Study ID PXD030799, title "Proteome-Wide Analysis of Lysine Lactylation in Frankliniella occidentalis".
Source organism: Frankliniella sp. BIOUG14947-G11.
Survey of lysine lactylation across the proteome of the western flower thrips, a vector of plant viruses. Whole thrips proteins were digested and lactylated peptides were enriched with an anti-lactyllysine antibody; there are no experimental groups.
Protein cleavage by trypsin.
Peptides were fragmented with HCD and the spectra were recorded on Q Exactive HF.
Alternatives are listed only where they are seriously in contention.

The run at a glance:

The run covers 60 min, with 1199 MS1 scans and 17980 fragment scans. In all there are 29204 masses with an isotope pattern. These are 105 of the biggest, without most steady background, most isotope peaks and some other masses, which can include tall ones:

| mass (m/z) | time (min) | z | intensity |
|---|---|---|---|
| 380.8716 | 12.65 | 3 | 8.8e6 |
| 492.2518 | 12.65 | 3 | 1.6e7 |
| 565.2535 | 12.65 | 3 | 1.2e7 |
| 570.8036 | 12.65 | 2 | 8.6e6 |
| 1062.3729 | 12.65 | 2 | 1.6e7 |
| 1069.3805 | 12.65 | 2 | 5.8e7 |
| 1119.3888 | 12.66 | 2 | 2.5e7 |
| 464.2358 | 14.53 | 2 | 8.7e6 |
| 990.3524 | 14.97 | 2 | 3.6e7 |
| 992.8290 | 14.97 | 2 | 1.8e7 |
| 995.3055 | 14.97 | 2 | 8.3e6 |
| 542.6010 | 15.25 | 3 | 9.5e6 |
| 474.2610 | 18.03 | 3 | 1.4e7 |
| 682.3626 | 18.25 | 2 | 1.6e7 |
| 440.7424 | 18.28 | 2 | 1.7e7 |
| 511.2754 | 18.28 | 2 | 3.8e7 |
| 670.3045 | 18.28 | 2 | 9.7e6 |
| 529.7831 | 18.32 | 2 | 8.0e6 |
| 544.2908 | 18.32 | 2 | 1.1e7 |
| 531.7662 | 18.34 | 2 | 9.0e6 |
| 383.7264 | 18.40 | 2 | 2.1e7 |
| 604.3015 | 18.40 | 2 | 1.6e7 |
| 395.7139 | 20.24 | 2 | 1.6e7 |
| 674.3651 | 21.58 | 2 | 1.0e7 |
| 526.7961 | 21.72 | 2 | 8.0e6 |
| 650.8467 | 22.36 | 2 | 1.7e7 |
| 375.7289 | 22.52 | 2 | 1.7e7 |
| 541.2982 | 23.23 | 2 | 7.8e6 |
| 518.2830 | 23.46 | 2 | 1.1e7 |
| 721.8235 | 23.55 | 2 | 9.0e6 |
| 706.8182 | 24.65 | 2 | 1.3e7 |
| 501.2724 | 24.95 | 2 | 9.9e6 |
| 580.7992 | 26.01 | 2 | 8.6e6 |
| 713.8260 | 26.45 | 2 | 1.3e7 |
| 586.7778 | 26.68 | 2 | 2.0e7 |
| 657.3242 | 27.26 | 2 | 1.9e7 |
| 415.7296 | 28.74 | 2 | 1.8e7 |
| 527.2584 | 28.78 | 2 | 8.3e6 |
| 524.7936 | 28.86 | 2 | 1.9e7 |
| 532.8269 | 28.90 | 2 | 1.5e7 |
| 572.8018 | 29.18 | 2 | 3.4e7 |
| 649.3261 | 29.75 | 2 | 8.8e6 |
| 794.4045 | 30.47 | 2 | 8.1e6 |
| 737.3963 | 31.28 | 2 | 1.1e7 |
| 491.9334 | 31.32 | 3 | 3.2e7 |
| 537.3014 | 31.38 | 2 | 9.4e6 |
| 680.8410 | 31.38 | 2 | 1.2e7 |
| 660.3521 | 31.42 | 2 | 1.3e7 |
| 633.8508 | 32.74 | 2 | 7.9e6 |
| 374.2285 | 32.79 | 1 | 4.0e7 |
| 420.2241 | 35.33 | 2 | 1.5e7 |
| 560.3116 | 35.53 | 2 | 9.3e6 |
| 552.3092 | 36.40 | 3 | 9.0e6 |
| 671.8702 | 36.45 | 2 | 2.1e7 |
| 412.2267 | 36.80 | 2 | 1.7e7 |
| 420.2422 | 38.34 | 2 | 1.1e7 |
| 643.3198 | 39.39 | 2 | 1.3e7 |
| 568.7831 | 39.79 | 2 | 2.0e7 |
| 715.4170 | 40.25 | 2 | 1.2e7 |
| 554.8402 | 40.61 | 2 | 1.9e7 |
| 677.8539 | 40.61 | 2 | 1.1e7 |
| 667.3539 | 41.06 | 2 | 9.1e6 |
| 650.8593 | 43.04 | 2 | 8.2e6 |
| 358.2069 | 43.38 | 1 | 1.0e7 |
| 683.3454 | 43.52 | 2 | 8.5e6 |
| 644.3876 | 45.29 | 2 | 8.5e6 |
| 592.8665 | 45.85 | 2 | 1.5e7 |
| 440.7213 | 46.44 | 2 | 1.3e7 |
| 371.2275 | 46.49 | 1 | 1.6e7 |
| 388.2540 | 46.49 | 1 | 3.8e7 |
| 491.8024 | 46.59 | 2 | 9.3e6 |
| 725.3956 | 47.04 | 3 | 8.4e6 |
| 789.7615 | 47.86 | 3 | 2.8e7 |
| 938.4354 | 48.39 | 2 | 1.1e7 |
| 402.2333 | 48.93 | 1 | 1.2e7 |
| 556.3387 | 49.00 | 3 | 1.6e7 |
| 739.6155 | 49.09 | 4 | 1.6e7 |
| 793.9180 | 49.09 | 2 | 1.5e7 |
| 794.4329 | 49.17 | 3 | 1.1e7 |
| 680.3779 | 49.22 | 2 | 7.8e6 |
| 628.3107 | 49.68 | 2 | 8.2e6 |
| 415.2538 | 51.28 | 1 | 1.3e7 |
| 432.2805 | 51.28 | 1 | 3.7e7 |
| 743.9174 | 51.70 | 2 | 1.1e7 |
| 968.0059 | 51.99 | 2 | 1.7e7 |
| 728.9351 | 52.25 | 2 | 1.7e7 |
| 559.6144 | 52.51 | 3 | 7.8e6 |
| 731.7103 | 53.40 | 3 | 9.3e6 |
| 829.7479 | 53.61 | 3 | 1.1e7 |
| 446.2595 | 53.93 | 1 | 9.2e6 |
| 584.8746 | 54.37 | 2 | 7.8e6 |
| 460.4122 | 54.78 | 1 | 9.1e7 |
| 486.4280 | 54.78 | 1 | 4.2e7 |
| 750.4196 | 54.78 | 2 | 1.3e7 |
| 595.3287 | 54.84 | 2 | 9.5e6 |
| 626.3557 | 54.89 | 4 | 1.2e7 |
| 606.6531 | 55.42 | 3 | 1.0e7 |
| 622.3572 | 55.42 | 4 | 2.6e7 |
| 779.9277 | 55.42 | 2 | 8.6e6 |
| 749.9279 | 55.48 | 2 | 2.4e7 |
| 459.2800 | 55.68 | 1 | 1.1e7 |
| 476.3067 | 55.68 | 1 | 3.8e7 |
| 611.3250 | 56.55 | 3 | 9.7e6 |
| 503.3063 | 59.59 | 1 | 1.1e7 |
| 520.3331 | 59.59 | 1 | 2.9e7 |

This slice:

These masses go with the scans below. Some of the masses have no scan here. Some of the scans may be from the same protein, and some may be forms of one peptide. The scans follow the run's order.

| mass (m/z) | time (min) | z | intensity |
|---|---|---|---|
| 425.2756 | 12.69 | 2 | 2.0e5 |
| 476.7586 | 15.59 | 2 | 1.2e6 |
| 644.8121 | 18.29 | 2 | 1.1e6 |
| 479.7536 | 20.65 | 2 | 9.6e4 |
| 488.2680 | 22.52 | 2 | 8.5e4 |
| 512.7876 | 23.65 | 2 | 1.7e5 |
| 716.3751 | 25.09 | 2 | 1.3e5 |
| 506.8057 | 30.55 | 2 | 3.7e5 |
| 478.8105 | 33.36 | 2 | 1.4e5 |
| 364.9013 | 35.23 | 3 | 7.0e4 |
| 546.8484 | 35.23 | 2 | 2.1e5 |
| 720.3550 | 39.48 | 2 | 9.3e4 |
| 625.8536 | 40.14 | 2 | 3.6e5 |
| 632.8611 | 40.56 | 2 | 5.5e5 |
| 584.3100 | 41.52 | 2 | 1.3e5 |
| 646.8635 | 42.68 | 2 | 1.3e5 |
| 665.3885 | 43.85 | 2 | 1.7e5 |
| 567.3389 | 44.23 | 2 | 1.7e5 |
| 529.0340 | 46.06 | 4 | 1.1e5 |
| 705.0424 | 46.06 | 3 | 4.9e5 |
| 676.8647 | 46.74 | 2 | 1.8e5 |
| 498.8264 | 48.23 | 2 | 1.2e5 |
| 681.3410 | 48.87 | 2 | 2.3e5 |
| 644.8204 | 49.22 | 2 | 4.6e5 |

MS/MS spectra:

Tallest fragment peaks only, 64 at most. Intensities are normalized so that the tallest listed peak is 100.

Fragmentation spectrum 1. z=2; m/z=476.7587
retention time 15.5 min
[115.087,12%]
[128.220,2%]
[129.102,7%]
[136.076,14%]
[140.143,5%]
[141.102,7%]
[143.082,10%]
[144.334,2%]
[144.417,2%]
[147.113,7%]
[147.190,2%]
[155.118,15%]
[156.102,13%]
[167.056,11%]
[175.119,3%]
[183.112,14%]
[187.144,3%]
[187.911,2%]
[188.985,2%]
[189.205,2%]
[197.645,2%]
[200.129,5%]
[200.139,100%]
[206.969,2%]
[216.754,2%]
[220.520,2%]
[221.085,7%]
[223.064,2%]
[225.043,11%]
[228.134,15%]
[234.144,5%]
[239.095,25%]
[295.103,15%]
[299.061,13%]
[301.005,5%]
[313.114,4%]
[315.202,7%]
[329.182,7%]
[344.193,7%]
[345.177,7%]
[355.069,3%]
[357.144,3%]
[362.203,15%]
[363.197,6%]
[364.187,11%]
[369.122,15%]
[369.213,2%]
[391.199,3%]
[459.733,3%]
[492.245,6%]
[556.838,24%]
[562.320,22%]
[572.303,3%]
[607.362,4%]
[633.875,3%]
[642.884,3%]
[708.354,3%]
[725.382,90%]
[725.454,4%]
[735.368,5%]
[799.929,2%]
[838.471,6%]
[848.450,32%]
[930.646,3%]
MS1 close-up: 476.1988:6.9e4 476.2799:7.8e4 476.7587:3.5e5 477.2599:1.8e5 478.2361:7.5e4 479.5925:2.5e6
Explained peaks: 200.139 = a2; 725.382 = y5; 562.320 = y4; 362.203 = y3; 228.134 = b2; 136.076 = Y immonium; 364.187 = YK(lac) internal; 129.102 = y1-H2O; 344.193 = y3-H2O; 147.113 = y1; 345.177 = y3-NH3; 329.182 = K(lac)Q internal; 363.197 = y5 2+; 838.471 = y6; 492.245 = YK(lac)Q internal; 234.144 = y2; 391.199 = b3; 708.354 = y5-NH3
Proposed peptide: NIYK(lac)QSK - 90%

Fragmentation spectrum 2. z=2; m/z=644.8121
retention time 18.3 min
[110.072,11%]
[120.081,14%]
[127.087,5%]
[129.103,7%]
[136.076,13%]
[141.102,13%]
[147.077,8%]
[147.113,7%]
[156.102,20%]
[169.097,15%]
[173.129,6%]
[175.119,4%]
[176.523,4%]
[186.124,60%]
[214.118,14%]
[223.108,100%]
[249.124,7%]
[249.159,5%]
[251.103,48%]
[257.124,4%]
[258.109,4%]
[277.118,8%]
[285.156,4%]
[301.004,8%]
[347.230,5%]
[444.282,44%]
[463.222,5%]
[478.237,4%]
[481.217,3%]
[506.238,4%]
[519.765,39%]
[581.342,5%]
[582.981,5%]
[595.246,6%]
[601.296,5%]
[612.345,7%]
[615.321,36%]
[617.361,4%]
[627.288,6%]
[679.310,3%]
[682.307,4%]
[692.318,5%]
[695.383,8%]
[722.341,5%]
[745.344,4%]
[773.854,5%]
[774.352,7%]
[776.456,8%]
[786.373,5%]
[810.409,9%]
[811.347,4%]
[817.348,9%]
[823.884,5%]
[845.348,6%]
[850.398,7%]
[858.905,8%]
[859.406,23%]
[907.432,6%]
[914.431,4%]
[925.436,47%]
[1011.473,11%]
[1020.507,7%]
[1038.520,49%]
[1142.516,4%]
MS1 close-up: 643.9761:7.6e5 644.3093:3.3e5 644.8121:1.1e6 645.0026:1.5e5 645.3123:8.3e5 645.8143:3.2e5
Explained peaks: 223.108 = a2; 1038.520 = y8; 251.103 = b2; 925.436 = y7; 444.282 = y3; 519.765 = y8 2+; 136.076 = Y immonium; 110.072 = H immonium; 817.348 = a7; 810.409 = y6; 695.383 = y5; 147.113 = y1; 1020.507 = y8-H2O; 129.103 = y1-H2O; 845.348 = b7; 907.432 = y7-H2O; 347.230 = y2; 601.296 = y9 2+; 463.222 = y7 2+; 581.342 = y4; 1142.516 = b9
Proposed peptide: SYLDDNHPK(lac)K - 90%

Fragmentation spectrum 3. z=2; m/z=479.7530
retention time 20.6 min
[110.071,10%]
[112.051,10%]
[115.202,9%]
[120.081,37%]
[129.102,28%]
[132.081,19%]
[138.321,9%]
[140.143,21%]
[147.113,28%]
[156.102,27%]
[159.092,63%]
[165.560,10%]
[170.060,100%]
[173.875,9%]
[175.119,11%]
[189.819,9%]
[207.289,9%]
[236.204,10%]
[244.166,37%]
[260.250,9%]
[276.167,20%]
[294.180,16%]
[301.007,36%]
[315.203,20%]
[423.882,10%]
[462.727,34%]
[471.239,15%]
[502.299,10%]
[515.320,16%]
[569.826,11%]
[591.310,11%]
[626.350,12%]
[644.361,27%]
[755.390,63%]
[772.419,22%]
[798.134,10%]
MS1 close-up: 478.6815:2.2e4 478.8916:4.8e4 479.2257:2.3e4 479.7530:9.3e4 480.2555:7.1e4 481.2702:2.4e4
Explained peaks: 755.390 = y6-NH3; 159.092 = W immonium; 244.166 = y2; 147.113 = y1; 129.102 = y1-H2O; 644.361 = y5; 772.419 = y6; 315.203 = y3; 515.320 = y4; 471.239 = p-NH3 2+; 626.350 = y5-H2O
Proposed peptide: WQEK(lac)APK - 90%

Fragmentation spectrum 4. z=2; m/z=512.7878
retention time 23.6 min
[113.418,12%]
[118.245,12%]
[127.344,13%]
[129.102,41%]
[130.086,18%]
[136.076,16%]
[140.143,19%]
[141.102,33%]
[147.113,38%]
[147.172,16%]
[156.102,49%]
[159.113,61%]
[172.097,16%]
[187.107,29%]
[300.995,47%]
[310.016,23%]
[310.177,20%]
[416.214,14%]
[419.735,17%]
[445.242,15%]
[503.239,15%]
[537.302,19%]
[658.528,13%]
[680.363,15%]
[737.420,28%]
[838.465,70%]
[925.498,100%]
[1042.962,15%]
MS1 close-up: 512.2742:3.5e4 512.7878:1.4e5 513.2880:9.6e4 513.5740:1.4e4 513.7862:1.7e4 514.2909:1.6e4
Explained peaks: 925.498 = y7; 838.465 = y6; 159.113 = a2; 129.102 = y1-H2O; 147.113 = y1; 187.107 = b2; 737.420 = y5; 310.177 = y2; 537.302 = y4; 130.086 = y1-NH3; 419.735 = y6 2+; 136.076 = Y immonium; 416.214 = TK(lac)N internal
Proposed peptide: VSTK(lac)NIYK - 90%

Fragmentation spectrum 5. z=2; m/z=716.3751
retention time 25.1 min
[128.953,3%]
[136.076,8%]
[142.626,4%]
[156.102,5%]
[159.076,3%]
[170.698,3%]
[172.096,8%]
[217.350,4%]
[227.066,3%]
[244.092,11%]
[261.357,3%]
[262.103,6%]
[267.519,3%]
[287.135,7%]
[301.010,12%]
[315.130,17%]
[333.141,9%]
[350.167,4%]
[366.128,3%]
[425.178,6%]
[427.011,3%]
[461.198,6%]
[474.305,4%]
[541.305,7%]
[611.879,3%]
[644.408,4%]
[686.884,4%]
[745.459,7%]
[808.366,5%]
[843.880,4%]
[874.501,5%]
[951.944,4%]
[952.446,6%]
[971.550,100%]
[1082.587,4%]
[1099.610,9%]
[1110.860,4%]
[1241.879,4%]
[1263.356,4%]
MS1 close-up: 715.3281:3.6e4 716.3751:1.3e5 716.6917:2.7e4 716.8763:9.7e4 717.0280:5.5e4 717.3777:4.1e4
Explained peaks: 971.550 = y8; 315.130 = b4-H2O; 244.092 = b3-H2O; 1099.610 = y9; 333.141 = b4; 541.305 = y9-H2O 2+; 745.459 = y6; 287.135 = SAQ internal; 461.198 = b5; 262.103 = b3; 874.501 = y7; 474.305 = y3; 644.408 = y5; 1082.587 = y9-NH3; 159.076 = SA internal
Proposed peptide: SSSAQPETAVVK(lac)R - 90%

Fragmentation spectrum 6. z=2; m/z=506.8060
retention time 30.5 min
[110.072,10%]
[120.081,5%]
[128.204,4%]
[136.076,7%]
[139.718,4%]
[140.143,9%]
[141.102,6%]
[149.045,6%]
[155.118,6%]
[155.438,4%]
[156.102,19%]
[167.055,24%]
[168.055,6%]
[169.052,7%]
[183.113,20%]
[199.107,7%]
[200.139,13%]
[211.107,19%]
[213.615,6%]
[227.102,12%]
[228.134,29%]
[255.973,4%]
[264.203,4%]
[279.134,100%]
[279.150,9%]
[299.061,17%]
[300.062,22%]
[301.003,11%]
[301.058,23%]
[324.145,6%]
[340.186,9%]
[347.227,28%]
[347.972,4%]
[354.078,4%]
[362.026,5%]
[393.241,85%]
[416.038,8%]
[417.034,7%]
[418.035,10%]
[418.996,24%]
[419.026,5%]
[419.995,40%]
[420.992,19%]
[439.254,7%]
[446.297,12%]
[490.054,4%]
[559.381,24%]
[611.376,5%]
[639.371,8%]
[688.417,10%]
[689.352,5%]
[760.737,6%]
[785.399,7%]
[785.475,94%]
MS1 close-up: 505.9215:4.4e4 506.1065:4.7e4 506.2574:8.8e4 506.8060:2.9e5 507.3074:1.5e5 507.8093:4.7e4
Explained peaks: 785.475 = y6; 393.241 = y6 2+; 228.134 = b2; 347.227 = y2; 559.381 = y4; 211.107 = b2-NH3; 200.139 = a2; 446.297 = y3; 688.417 = y5; 340.186 = PEL internal; 439.254 = PELV internal
Proposed peptide: INPELVKK(lac) - 50% / INPELVK(lac)K - 40%
Localization is not certain.

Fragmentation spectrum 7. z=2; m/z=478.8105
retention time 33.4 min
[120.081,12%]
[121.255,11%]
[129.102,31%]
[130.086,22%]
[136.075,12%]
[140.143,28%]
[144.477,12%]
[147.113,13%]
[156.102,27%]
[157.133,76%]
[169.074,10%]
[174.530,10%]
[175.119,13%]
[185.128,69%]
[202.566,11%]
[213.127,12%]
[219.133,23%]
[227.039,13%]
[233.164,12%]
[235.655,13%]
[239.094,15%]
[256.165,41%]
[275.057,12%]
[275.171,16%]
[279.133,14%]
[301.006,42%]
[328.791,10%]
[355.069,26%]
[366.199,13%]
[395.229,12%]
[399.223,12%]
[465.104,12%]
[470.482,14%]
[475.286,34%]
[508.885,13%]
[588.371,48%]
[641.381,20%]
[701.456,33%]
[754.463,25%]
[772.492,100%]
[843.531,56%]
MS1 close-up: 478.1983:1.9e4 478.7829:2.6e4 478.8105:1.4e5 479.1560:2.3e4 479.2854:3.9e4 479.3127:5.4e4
Explained peaks: 772.492 = y6; 157.133 = a2; 185.128 = b2; 843.531 = y7; 588.371 = y4; 256.165 = b3; 475.286 = y3; 701.456 = y5; 129.102 = y1-H2O; 130.086 = y1-NH3; 275.171 = y2; 147.113 = y1
Proposed peptide: IAALLK(lac)QK - 90%

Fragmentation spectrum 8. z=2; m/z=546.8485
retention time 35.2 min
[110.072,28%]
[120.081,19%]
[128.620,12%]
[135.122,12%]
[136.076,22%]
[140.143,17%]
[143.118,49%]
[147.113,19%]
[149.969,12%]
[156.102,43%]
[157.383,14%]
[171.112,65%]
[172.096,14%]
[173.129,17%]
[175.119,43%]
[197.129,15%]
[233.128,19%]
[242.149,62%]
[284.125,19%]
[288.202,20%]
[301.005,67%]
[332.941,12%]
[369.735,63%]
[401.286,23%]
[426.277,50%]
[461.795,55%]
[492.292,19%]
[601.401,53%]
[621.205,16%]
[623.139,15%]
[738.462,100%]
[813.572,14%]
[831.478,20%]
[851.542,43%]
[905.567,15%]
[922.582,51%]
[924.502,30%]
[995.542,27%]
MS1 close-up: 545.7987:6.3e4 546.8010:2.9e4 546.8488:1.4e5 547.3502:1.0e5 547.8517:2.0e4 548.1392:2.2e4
Explained peaks: 738.462 = y5; 171.112 = b2; 369.735 = y5 2+; 242.149 = b3; 461.795 = y7 2+; 601.401 = y4; 922.582 = y7; 426.277 = y6 2+; 143.118 = a2; 175.119 = y1; 851.542 = y6; 110.072 = H immonium; 401.286 = y3; 288.202 = y2; 492.292 = b5
Proposed peptide: GLALHK(lac)IIR - 90%

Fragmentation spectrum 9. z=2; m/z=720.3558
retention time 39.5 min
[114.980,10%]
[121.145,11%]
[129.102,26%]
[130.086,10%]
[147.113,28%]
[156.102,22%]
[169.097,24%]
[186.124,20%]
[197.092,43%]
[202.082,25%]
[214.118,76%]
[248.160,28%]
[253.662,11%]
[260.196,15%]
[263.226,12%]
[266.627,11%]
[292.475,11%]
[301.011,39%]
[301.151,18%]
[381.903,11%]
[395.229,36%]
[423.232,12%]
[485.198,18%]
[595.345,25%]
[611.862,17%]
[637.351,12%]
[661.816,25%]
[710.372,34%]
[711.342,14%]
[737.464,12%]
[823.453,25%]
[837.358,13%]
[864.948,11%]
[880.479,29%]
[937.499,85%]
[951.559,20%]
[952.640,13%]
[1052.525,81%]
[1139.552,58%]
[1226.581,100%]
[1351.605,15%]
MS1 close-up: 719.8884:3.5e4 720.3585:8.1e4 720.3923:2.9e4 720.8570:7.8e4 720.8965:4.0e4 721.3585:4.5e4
Explained peaks: 1226.581 = y11; 937.499 = y8; 1052.525 = y9; 214.118 = b2; 1139.552 = y10; 197.092 = b2-NH3; 395.229 = y3; 710.372 = y5; 880.479 = y7; 248.160 = y2; 147.113 = y1; 129.102 = y1-H2O; 823.453 = y6; 661.816 = y12-H2O 2+; 202.082 = NS internal; 595.345 = y4; 186.124 = a2; 301.151 = b3; 485.198 = b5-H2O; 711.342 = p-H2O 2+; 130.086 = y1-NH3
Proposed peptide: VNSSDGGLDK(lac)FTK - 90%

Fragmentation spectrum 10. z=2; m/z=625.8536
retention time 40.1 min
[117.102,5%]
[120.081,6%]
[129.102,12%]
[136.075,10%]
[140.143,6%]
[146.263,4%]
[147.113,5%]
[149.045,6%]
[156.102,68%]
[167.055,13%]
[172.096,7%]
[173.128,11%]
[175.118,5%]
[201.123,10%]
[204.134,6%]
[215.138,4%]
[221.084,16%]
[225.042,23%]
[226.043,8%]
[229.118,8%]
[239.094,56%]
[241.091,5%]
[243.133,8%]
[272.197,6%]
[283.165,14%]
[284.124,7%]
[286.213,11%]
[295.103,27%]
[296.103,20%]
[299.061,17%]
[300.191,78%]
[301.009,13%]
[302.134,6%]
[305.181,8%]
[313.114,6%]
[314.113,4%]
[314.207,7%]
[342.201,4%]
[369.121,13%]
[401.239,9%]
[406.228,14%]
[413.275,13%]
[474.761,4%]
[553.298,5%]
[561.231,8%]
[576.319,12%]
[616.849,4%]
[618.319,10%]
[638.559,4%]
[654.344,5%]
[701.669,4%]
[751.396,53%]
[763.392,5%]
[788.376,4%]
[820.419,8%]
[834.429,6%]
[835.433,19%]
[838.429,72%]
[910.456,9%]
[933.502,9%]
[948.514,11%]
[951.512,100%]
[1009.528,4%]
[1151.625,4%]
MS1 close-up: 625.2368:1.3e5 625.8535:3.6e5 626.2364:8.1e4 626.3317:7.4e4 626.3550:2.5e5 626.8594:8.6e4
Explained peaks: 951.512 = y9; 300.191 = b2; 838.429 = y8; 751.396 = y7; 406.228 = y4; 283.165 = b2-NH3; 413.275 = b3; 129.102 = y1-H2O; 576.319 = y10 2+; 286.213 = K(lac)L-CO internal; 173.128 = LS-CO internal; 201.123 = LS internal; 401.239 = K(lac)LS internal; 933.502 = y9-H2O; 820.419 = y8-H2O; 305.181 = y3; 314.207 = K(lac)L internal; 272.197 = a2; 120.081 = F immonium; 204.134 = y2; 553.298 = y5; 147.113 = y1; 654.344 = y6; 616.849 = p-H2O 2+; 1151.625 = y10
Proposed peptide: VK(lac)LSPTFTTGK - 90%

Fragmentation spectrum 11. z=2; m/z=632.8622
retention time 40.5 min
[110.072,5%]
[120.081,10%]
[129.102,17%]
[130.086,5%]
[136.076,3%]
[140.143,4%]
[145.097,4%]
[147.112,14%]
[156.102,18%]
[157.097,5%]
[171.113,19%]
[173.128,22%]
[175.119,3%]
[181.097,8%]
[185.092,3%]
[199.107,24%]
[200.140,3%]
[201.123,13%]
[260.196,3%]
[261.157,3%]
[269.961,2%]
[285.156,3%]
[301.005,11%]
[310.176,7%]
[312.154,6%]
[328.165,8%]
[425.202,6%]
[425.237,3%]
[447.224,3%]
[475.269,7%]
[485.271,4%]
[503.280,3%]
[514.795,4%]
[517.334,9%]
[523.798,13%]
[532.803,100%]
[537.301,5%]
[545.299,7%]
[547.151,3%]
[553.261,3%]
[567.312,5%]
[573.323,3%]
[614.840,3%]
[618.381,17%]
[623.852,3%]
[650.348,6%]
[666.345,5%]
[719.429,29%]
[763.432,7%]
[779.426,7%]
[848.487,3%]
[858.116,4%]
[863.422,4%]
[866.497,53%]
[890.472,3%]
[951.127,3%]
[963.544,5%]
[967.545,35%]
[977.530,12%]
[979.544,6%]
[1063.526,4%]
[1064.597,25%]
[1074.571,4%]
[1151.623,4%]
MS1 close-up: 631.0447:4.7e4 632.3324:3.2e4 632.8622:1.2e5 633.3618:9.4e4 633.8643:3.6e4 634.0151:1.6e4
Explained peaks: 532.803 = y9 2+; 866.497 = y7; 967.545 = y8; 719.429 = y6; 1064.597 = y9; 199.107 = PT internal; 173.128 = a2; 171.113 = PT-CO internal; 618.381 = y5; 129.102 = y1-H2O; 147.112 = y1; 201.123 = b2; 523.798 = y9-H2O 2+; 120.081 = F immonium; 517.334 = y4; 181.097 = PT-H2O internal; 475.269 = y8-H2O 2+; 157.097 = SP-CO internal; 130.086 = y1-NH3; 567.312 = y10-H2O 2+; 1151.623 = y10; 425.237 = y7-NH3 2+; 447.224 = PTFT internal; 260.196 = y2; 185.092 = SP internal; 848.487 = y7-H2O; 623.852 = p-H2O 2+
Proposed peptide: LSPTFTTGK(lac)IK - 90%

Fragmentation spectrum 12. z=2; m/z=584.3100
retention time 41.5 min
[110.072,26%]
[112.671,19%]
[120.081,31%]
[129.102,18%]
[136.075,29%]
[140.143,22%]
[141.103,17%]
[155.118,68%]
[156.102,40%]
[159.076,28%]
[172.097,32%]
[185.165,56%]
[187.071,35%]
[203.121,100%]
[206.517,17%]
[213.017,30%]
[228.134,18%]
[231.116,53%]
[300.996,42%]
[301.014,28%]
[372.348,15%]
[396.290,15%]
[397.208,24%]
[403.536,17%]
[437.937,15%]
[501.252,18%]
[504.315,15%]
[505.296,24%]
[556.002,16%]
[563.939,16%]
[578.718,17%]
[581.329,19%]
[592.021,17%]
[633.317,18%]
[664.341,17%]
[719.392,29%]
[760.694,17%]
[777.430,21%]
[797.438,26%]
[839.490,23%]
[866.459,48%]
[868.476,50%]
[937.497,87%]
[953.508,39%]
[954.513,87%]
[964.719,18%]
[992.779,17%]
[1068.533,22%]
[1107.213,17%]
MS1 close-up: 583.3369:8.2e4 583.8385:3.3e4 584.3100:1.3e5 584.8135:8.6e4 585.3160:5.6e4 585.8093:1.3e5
Explained peaks: 203.121 = a2; 937.497 = y8; 231.116 = b2; 866.459 = y7; 120.081 = F immonium; 719.392 = y6; 505.296 = y4; 1068.533 = y9; 129.102 = y1-H2O
Proposed peptide: VMAFDVK(lac)TGK - 80% / VMAFDVKTGK(lac) - 5%
Localization is not certain.

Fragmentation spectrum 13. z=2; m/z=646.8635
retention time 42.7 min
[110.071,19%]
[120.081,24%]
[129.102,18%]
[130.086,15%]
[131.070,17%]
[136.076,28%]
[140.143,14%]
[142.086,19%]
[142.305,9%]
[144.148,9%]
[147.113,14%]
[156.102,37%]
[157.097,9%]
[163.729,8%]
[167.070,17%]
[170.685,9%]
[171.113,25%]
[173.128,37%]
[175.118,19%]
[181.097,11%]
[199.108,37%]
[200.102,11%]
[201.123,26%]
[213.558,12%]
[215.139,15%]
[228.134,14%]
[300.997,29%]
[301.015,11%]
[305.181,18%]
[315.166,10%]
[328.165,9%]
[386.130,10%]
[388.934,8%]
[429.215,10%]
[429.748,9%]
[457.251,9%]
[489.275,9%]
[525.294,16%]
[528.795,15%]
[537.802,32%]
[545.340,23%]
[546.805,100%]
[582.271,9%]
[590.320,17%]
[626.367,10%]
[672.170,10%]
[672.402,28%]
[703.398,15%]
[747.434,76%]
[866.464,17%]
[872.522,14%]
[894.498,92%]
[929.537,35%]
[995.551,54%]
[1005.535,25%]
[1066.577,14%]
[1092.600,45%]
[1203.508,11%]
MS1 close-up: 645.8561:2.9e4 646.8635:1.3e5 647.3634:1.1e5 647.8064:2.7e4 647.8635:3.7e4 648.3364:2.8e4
Explained peaks: 546.805 = y9 2+; 894.498 = y7; 747.434 = y6; 995.551 = y8; 1092.600 = y9; 173.128 = a2; 199.108 = PT internal; 537.802 = y9-H2O 2+; 201.123 = b2; 171.113 = PT-CO internal; 120.081 = F immonium; 545.340 = y4; 175.118 = y1; 590.320 = y10 2+; 181.097 = PT-H2O internal; 489.275 = y8-H2O 2+
Proposed peptide: LSPTFTTGK(lac)LR - 85%

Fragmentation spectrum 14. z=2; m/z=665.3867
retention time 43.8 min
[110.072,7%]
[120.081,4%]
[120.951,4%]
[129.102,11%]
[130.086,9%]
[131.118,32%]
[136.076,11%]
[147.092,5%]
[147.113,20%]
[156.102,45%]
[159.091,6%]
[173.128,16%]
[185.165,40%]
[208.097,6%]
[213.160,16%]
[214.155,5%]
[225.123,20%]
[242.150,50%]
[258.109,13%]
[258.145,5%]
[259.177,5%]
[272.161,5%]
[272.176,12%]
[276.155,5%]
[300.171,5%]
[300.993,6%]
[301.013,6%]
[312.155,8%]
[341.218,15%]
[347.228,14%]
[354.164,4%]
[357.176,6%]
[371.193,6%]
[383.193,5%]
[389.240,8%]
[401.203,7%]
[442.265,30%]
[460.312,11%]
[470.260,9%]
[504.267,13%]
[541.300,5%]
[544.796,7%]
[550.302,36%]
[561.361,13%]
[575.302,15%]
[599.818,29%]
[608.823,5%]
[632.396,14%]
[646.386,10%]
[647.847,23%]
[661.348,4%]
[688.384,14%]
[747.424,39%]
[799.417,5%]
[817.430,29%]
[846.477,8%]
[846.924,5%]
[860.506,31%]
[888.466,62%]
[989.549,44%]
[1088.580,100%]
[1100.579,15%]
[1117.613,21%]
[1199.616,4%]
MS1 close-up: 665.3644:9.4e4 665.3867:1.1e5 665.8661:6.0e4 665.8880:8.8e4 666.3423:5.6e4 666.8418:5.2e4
Explained peaks: 989.549 = y8; 185.165 = a2; 747.424 = y6; 550.302 = y9-H2O 2+; 860.506 = y7; 442.265 = a4; 1117.613 = y9; 147.113 = y1; 213.160 = b2; 341.218 = b3; 1100.579 = y9-NH3; 347.228 = y2; 632.396 = y5; 561.361 = y4; 129.102 = y1-H2O; 460.312 = y3; 130.086 = y1-NH3; 470.260 = b4; 401.203 = IDAT internal; 371.193 = LQE internal
Proposed peptide: VLQEIDATLK(lac)K - 90%

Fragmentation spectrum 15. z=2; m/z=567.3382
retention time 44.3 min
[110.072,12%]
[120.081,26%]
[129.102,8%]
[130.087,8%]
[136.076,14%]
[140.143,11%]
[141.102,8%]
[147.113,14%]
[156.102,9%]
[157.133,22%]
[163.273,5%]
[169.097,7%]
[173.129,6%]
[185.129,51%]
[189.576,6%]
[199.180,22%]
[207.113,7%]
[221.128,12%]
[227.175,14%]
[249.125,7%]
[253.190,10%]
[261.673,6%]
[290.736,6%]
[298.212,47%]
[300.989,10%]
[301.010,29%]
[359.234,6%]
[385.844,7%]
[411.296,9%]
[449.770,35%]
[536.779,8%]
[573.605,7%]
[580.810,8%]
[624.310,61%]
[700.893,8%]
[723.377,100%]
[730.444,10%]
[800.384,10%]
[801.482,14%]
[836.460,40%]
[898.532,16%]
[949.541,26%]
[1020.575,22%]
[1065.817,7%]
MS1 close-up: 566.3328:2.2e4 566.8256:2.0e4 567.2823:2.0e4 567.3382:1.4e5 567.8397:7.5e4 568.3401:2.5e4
Explained peaks: 723.377 = y6; 624.310 = y5; 185.129 = b2; 298.212 = b3; 836.460 = y7; 949.541 = y8; 157.133 = a2; 1020.575 = y9; 199.180 = LI-CO internal; 227.175 = LI internal; 136.076 = Y immonium; 411.296 = b4
Proposed peptide: IALIVGQTYR - 99%

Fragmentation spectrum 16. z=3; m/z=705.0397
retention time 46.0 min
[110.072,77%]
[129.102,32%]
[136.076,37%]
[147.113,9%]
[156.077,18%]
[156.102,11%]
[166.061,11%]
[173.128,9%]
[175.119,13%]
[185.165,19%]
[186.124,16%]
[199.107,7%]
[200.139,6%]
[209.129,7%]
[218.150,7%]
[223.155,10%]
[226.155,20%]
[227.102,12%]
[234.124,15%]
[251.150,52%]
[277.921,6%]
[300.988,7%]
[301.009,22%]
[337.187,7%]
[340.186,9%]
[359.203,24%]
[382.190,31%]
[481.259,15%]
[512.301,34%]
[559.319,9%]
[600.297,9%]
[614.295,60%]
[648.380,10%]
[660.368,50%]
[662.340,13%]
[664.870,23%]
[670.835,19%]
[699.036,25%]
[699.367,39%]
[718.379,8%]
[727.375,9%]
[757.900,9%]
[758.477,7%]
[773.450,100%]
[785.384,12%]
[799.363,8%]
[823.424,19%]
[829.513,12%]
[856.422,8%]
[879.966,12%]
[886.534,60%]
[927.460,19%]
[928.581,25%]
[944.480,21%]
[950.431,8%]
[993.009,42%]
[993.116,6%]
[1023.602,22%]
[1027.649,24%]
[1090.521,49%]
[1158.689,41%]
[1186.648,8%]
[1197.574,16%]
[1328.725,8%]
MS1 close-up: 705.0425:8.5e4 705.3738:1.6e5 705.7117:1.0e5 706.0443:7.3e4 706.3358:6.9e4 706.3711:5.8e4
Explained peaks: 773.450 = y6; 110.072 = H immonium; 614.295 = b11 2+; 886.534 = y7; 251.150 = HI internal; 660.368 = y5; 1090.521 = b10; 993.009 = y17 2+; 699.367 = p-NH3 3+; 136.076 = Y immonium; 512.301 = y8 2+; 699.036 = p-H2O 3+; 359.203 = y3; 664.870 = y11 2+; 1023.602 = y8; 944.480 = y16 2+; 226.155 = b2; 670.835 = b12 2+; 927.460 = b9; 823.424 = y14 2+; 662.340 = y17 3+; 175.119 = y1; 785.384 = b7; 879.966 = y15 2+; 227.102 = PE internal; 223.155 = HI-CO internal; 559.319 = y4; 757.900 = y13 2+; 340.186 = PEI internal; 727.375 = b13 2+; 856.422 = b8; 718.379 = b13-H2O 2+; 1186.648 = y9; 1328.725 = y11; 337.187 = b3-H2O; 209.129 = b2-NH3; 199.107 = PE-CO internal
Proposed peptide: KPEIMADAAYHILTK(lac)PSR - 90%

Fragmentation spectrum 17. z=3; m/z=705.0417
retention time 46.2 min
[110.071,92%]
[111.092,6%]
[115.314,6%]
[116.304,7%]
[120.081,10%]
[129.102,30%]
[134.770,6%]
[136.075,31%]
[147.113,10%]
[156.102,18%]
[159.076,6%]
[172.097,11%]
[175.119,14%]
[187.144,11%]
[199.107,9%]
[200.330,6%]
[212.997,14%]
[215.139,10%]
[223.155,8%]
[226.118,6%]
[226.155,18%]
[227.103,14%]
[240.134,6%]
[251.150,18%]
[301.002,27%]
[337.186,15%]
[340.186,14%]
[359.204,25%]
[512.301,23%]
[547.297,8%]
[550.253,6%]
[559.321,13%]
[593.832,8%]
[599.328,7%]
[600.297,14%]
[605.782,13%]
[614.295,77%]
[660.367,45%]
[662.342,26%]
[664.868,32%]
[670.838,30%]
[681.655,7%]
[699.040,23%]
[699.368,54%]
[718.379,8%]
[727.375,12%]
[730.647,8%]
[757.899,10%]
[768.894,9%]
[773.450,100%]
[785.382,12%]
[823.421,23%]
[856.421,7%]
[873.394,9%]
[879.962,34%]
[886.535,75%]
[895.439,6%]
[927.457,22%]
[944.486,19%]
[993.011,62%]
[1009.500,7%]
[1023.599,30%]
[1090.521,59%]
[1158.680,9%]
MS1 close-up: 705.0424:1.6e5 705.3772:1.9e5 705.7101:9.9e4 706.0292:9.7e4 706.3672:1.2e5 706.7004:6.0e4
Same precursor as scan 16 and at about the same time. Shared peaks include scan 16's y8 2+, y11 2+, y13 2+, y14 2+, y15 2+, y16 2+, y17 2+ and y17 3+.
Explained peaks: 773.450 = y6; 110.071 = H immonium; 614.295 = b11 2+; 886.535 = y7; 993.011 = y17 2+; 1090.521 = b10; 699.368 = p-NH3 3+; 660.367 = y5; 879.962 = y15 2+; 664.868 = y11 2+; 136.075 = Y immonium; 670.838 = b12 2+; 1023.599 = y8; 662.342 = y17 3+; 359.204 = y3; 823.421 = y14 2+; 699.040 = p-H2O 3+; 512.301 = y8 2+; 927.457 = b9; 944.486 = y16 2+; 251.150 = HI internal; 226.155 = b2; 337.186 = b3-H2O; 175.119 = y1; 227.103 = PE internal; 340.186 = PEI internal; 605.782 = b11-NH3 2+; 559.321 = y4; 727.375 = b13 2+; 785.382 = b7; 187.144 = LT-CO internal; 757.899 = y13 2+; 215.139 = LT internal; 768.894 = b14-H2O 2+; 199.107 = PE-CO internal; 593.832 = y9 2+; 718.379 = b13-H2O 2+; 223.155 = HI-CO internal; 599.328 = b5; 856.421 = b8
Proposed peptide: KPEIMADAAYHILTK(lac)PSR - 90%

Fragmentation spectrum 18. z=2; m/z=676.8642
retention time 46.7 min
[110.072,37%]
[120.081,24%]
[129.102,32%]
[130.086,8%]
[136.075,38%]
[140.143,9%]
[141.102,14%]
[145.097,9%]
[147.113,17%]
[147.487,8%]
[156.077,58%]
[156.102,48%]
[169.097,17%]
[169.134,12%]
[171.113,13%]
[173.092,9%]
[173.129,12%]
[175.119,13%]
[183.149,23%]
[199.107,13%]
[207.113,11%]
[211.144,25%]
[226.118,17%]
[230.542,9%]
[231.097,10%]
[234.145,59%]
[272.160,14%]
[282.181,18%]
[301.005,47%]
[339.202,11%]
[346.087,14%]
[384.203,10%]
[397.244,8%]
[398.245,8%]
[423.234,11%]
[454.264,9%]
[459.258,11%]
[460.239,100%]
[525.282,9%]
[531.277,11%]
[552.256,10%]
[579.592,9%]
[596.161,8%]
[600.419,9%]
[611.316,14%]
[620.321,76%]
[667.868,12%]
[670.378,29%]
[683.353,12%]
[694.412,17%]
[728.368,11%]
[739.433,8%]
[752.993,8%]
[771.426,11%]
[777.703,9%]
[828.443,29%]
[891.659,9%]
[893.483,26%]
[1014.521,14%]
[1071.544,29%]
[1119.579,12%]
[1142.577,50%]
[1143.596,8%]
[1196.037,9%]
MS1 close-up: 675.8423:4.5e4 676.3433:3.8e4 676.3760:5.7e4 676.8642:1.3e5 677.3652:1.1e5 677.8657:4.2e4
Explained peaks: 460.239 = y4; 620.321 = y12 2+; 234.145 = y2; 1142.577 = y11; 129.102 = y1-H2O; 670.378 = y6; 1071.544 = y10; 828.443 = y8; 893.483 = b9; 211.144 = b2; 183.149 = a2; 282.181 = b3; 147.113 = y1; 169.097 = PA internal; 226.118 = PAG internal; 141.102 = PA-CO internal; 1014.521 = y9; 611.316 = y12-H2O 2+; 199.107 = TP internal; 171.113 = TP-CO internal; 683.353 = b7; 1119.579 = b11; 771.426 = y7; 339.202 = b4; 525.282 = b5; 130.086 = y1-NH3
Proposed peptide: LPAGWGTPIPESK - 99%

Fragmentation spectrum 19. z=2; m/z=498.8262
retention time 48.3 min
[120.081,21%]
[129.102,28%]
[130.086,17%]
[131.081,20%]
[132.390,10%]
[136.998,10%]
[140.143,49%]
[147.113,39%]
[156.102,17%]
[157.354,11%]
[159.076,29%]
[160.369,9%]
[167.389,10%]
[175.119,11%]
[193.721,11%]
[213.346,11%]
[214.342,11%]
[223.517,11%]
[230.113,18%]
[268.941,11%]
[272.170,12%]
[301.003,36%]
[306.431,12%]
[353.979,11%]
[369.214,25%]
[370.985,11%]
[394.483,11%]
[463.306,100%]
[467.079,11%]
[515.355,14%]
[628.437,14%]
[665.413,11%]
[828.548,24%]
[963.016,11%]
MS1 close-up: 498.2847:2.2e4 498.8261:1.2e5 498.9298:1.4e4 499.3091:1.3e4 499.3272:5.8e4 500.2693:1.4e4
Explained peaks: 463.306 = y8 2+; 147.113 = y1; 129.102 = y1-H2O; 369.214 = b3; 828.548 = y7; 130.086 = y1-NH3; 515.355 = y5; 628.437 = y6
Proposed peptide: APK(lac)IAALLK - 90%

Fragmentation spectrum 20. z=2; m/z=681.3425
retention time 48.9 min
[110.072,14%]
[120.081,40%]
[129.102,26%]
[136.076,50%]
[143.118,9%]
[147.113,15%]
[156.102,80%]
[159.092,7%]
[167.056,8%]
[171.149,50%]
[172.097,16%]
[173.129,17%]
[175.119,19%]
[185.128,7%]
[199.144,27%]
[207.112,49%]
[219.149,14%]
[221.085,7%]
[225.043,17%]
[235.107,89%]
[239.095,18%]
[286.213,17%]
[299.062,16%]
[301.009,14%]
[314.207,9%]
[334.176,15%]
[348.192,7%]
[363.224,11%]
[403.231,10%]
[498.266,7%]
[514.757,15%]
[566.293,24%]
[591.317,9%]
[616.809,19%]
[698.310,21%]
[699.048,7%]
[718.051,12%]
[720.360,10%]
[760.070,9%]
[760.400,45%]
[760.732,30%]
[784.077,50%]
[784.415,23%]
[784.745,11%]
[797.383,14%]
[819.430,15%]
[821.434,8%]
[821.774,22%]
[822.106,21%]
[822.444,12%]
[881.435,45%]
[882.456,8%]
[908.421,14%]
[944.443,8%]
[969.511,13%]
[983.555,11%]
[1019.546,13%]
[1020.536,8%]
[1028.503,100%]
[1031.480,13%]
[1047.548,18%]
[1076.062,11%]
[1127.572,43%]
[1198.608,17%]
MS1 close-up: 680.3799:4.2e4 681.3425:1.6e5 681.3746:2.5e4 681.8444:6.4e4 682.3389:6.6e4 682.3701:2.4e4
Explained peaks: 1028.503 = y7; 235.107 = b2; 136.076 = Y immonium; 207.112 = a2; 881.435 = y6; 1127.572 = y8; 120.081 = F immonium; 566.293 = y4; 175.119 = y1; 1198.608 = y9; 334.176 = b3; 514.757 = y7 2+; 403.231 = y3
Proposed peptide: YAVFK(lac)DYVER - 90%

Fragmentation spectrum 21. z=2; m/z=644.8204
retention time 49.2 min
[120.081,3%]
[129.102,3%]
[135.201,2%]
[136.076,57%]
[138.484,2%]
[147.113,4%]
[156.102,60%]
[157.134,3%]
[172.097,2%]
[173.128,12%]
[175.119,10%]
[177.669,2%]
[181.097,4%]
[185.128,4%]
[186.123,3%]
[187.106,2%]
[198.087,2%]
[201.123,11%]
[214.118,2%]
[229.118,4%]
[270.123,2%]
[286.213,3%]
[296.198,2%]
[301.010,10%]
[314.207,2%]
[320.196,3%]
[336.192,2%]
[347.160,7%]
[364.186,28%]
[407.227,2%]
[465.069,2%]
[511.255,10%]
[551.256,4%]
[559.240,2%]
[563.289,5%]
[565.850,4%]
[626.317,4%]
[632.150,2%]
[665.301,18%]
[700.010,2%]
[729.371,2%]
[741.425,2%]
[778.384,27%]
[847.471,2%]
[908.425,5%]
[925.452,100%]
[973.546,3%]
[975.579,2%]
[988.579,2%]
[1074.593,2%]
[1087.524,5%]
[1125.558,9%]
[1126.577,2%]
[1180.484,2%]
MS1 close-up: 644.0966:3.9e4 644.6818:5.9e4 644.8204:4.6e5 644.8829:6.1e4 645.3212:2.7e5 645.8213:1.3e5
Explained peaks: 925.452 = y7; 136.076 = Y immonium; 364.186 = b2; 778.384 = y6; 665.301 = y5; 175.119 = y1; 511.255 = b3; 1125.558 = y8; 347.160 = b2-NH3; 908.425 = y7-NH3; 563.289 = y8 2+; 551.256 = y4; 120.081 = F immonium; 336.192 = a2
Proposed peptide: YK(lac)FLNNFDR - 90%

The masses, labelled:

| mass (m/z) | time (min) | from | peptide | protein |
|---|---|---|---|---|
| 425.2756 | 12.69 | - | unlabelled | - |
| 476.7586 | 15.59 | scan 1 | NIYK(lac)QSK | Protein yellow-like (A0A6J1TMQ6) |
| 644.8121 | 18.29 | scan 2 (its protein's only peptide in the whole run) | SYLDDNHPK(lac)K | Aspartate aminotransferase (A0A6J1RYE9) (rests on one peptide) |
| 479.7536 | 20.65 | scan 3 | WQEK(lac)APK | Uncharacterized protein LOC113217880 (A0A6J1TSW1) |
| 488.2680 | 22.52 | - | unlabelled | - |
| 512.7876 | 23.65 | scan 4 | VSTK(lac)NIYK | Protein yellow-like (A0A6J1TMQ6) |
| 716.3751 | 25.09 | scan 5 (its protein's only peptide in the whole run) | SSSAQPETAVVK(lac)R | Probable NADH dehydrogenase [ubiquinone] iron-sulfur protein 7, mitochondrial (A0A6J1SD37) (rests on one peptide) |
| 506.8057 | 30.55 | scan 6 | INPELVKK(lac) (site uncertain) | Hydroxysteroid dehydrogenase-like protein 2 (A0A6J1SUV9) |
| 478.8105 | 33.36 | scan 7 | IAALLK(lac)QK | Uncharacterized protein LOC113217880 (A0A6J1TSW1) |
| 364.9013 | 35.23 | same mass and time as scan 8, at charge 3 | GLALHK(lac)IIR | 1,4-alpha-glucan branching enzyme (A0A6J1TGP1) |
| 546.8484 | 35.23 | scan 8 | GLALHK(lac)IIR | 1,4-alpha-glucan branching enzyme (A0A6J1TGP1) |
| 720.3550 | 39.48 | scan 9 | VNSSDGGLDK(lac)FTK | 1,4-alpha-glucan branching enzyme (A0A6J1TGP1) |
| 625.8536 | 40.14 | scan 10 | VK(lac)LSPTFTTGK | Cytochrome P450 6A1 (A0A9C6XV00) |
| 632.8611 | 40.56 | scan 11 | LSPTFTTGK(lac)IK | Cytochrome P450 6A1 (A0A9C6XV00) |
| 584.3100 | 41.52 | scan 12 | VMAFDVK(lac)TGK (site uncertain) | Protein yellow-like (A0A6J1TMQ6) |
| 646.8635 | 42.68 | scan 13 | LSPTFTTGK(lac)LR | a variant or close relative of Cytochrome P450 6A1 (A0A9C6XV00) |
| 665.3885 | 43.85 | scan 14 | VLQEIDATLK(lac)K | Cytochrome P450 6A1 (A0A9C6XV00) |
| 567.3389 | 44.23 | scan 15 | IALIVGQTYR | Vitellogenin-A1 (A0AAE1H0W0) |
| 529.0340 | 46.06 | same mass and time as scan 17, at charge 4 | KPEIMADAAYHILTK(lac)PSR | Hydroxysteroid dehydrogenase-like protein 2 (A0A6J1SUV9) |
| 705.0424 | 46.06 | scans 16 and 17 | KPEIMADAAYHILTK(lac)PSR | Hydroxysteroid dehydrogenase-like protein 2 (A0A6J1SUV9) |
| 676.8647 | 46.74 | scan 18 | LPAGWGTPIPESK | a variant or close relative of Vitellogenin-A1 (A0AAE1H0W0) |
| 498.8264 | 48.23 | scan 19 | APK(lac)IAALLK | Uncharacterized protein LOC113217880 (A0A6J1TSW1) |
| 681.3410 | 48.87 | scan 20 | YAVFK(lac)DYVER | 1,4-alpha-glucan branching enzyme (A0A6J1TGP1) |
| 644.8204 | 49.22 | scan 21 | YK(lac)FLNNFDR | 1,4-alpha-glucan branching enzyme (A0A6J1TGP1) |

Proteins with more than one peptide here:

- Scans 1, 4 and 12: 3 peptides of Protein yellow-like (LOC113218104, A0A6J1TMQ6, Frankliniella occidentalis). These scans cover residues 76-86 and 187-196 of its 408 residues.
- Scans 3, 7 and 19: 3 peptides of Uncharacterized protein LOC113217880 (LOC113217880, A0A6J1TSW1, Frankliniella occidentalis). These scans cover residues 102-116 of its 150 residues.
- Scans 6, 16 and 17: 2 peptides of Hydroxysteroid dehydrogenase-like protein 2 (LOC113210753, A0A6J1SUV9, Frankliniella occidentalis). These scans cover residues 218-235 and 309-316 of its 406 residues.
- Scans 8, 9, 20 and 21: 4 peptides of 1,4-alpha-glucan branching enzyme (LOC113214750, A0A6J1TGP1, Frankliniella occidentalis). These scans cover residues 39-61, 508-516 and 569-577 of its 697 residues.
- Scans 10, 11, 13 and 14: 4 peptides of Cytochrome P450 6A1 (LOC113211653, A0A9C6XV00, Frankliniella occidentalis) or of its close relatives.
- Scans 15 and 18: 2 peptides of Vitellogenin-A1 (KUF71_022043, A0AAE1H0W0, Frankliniella fusca) or of its close relatives.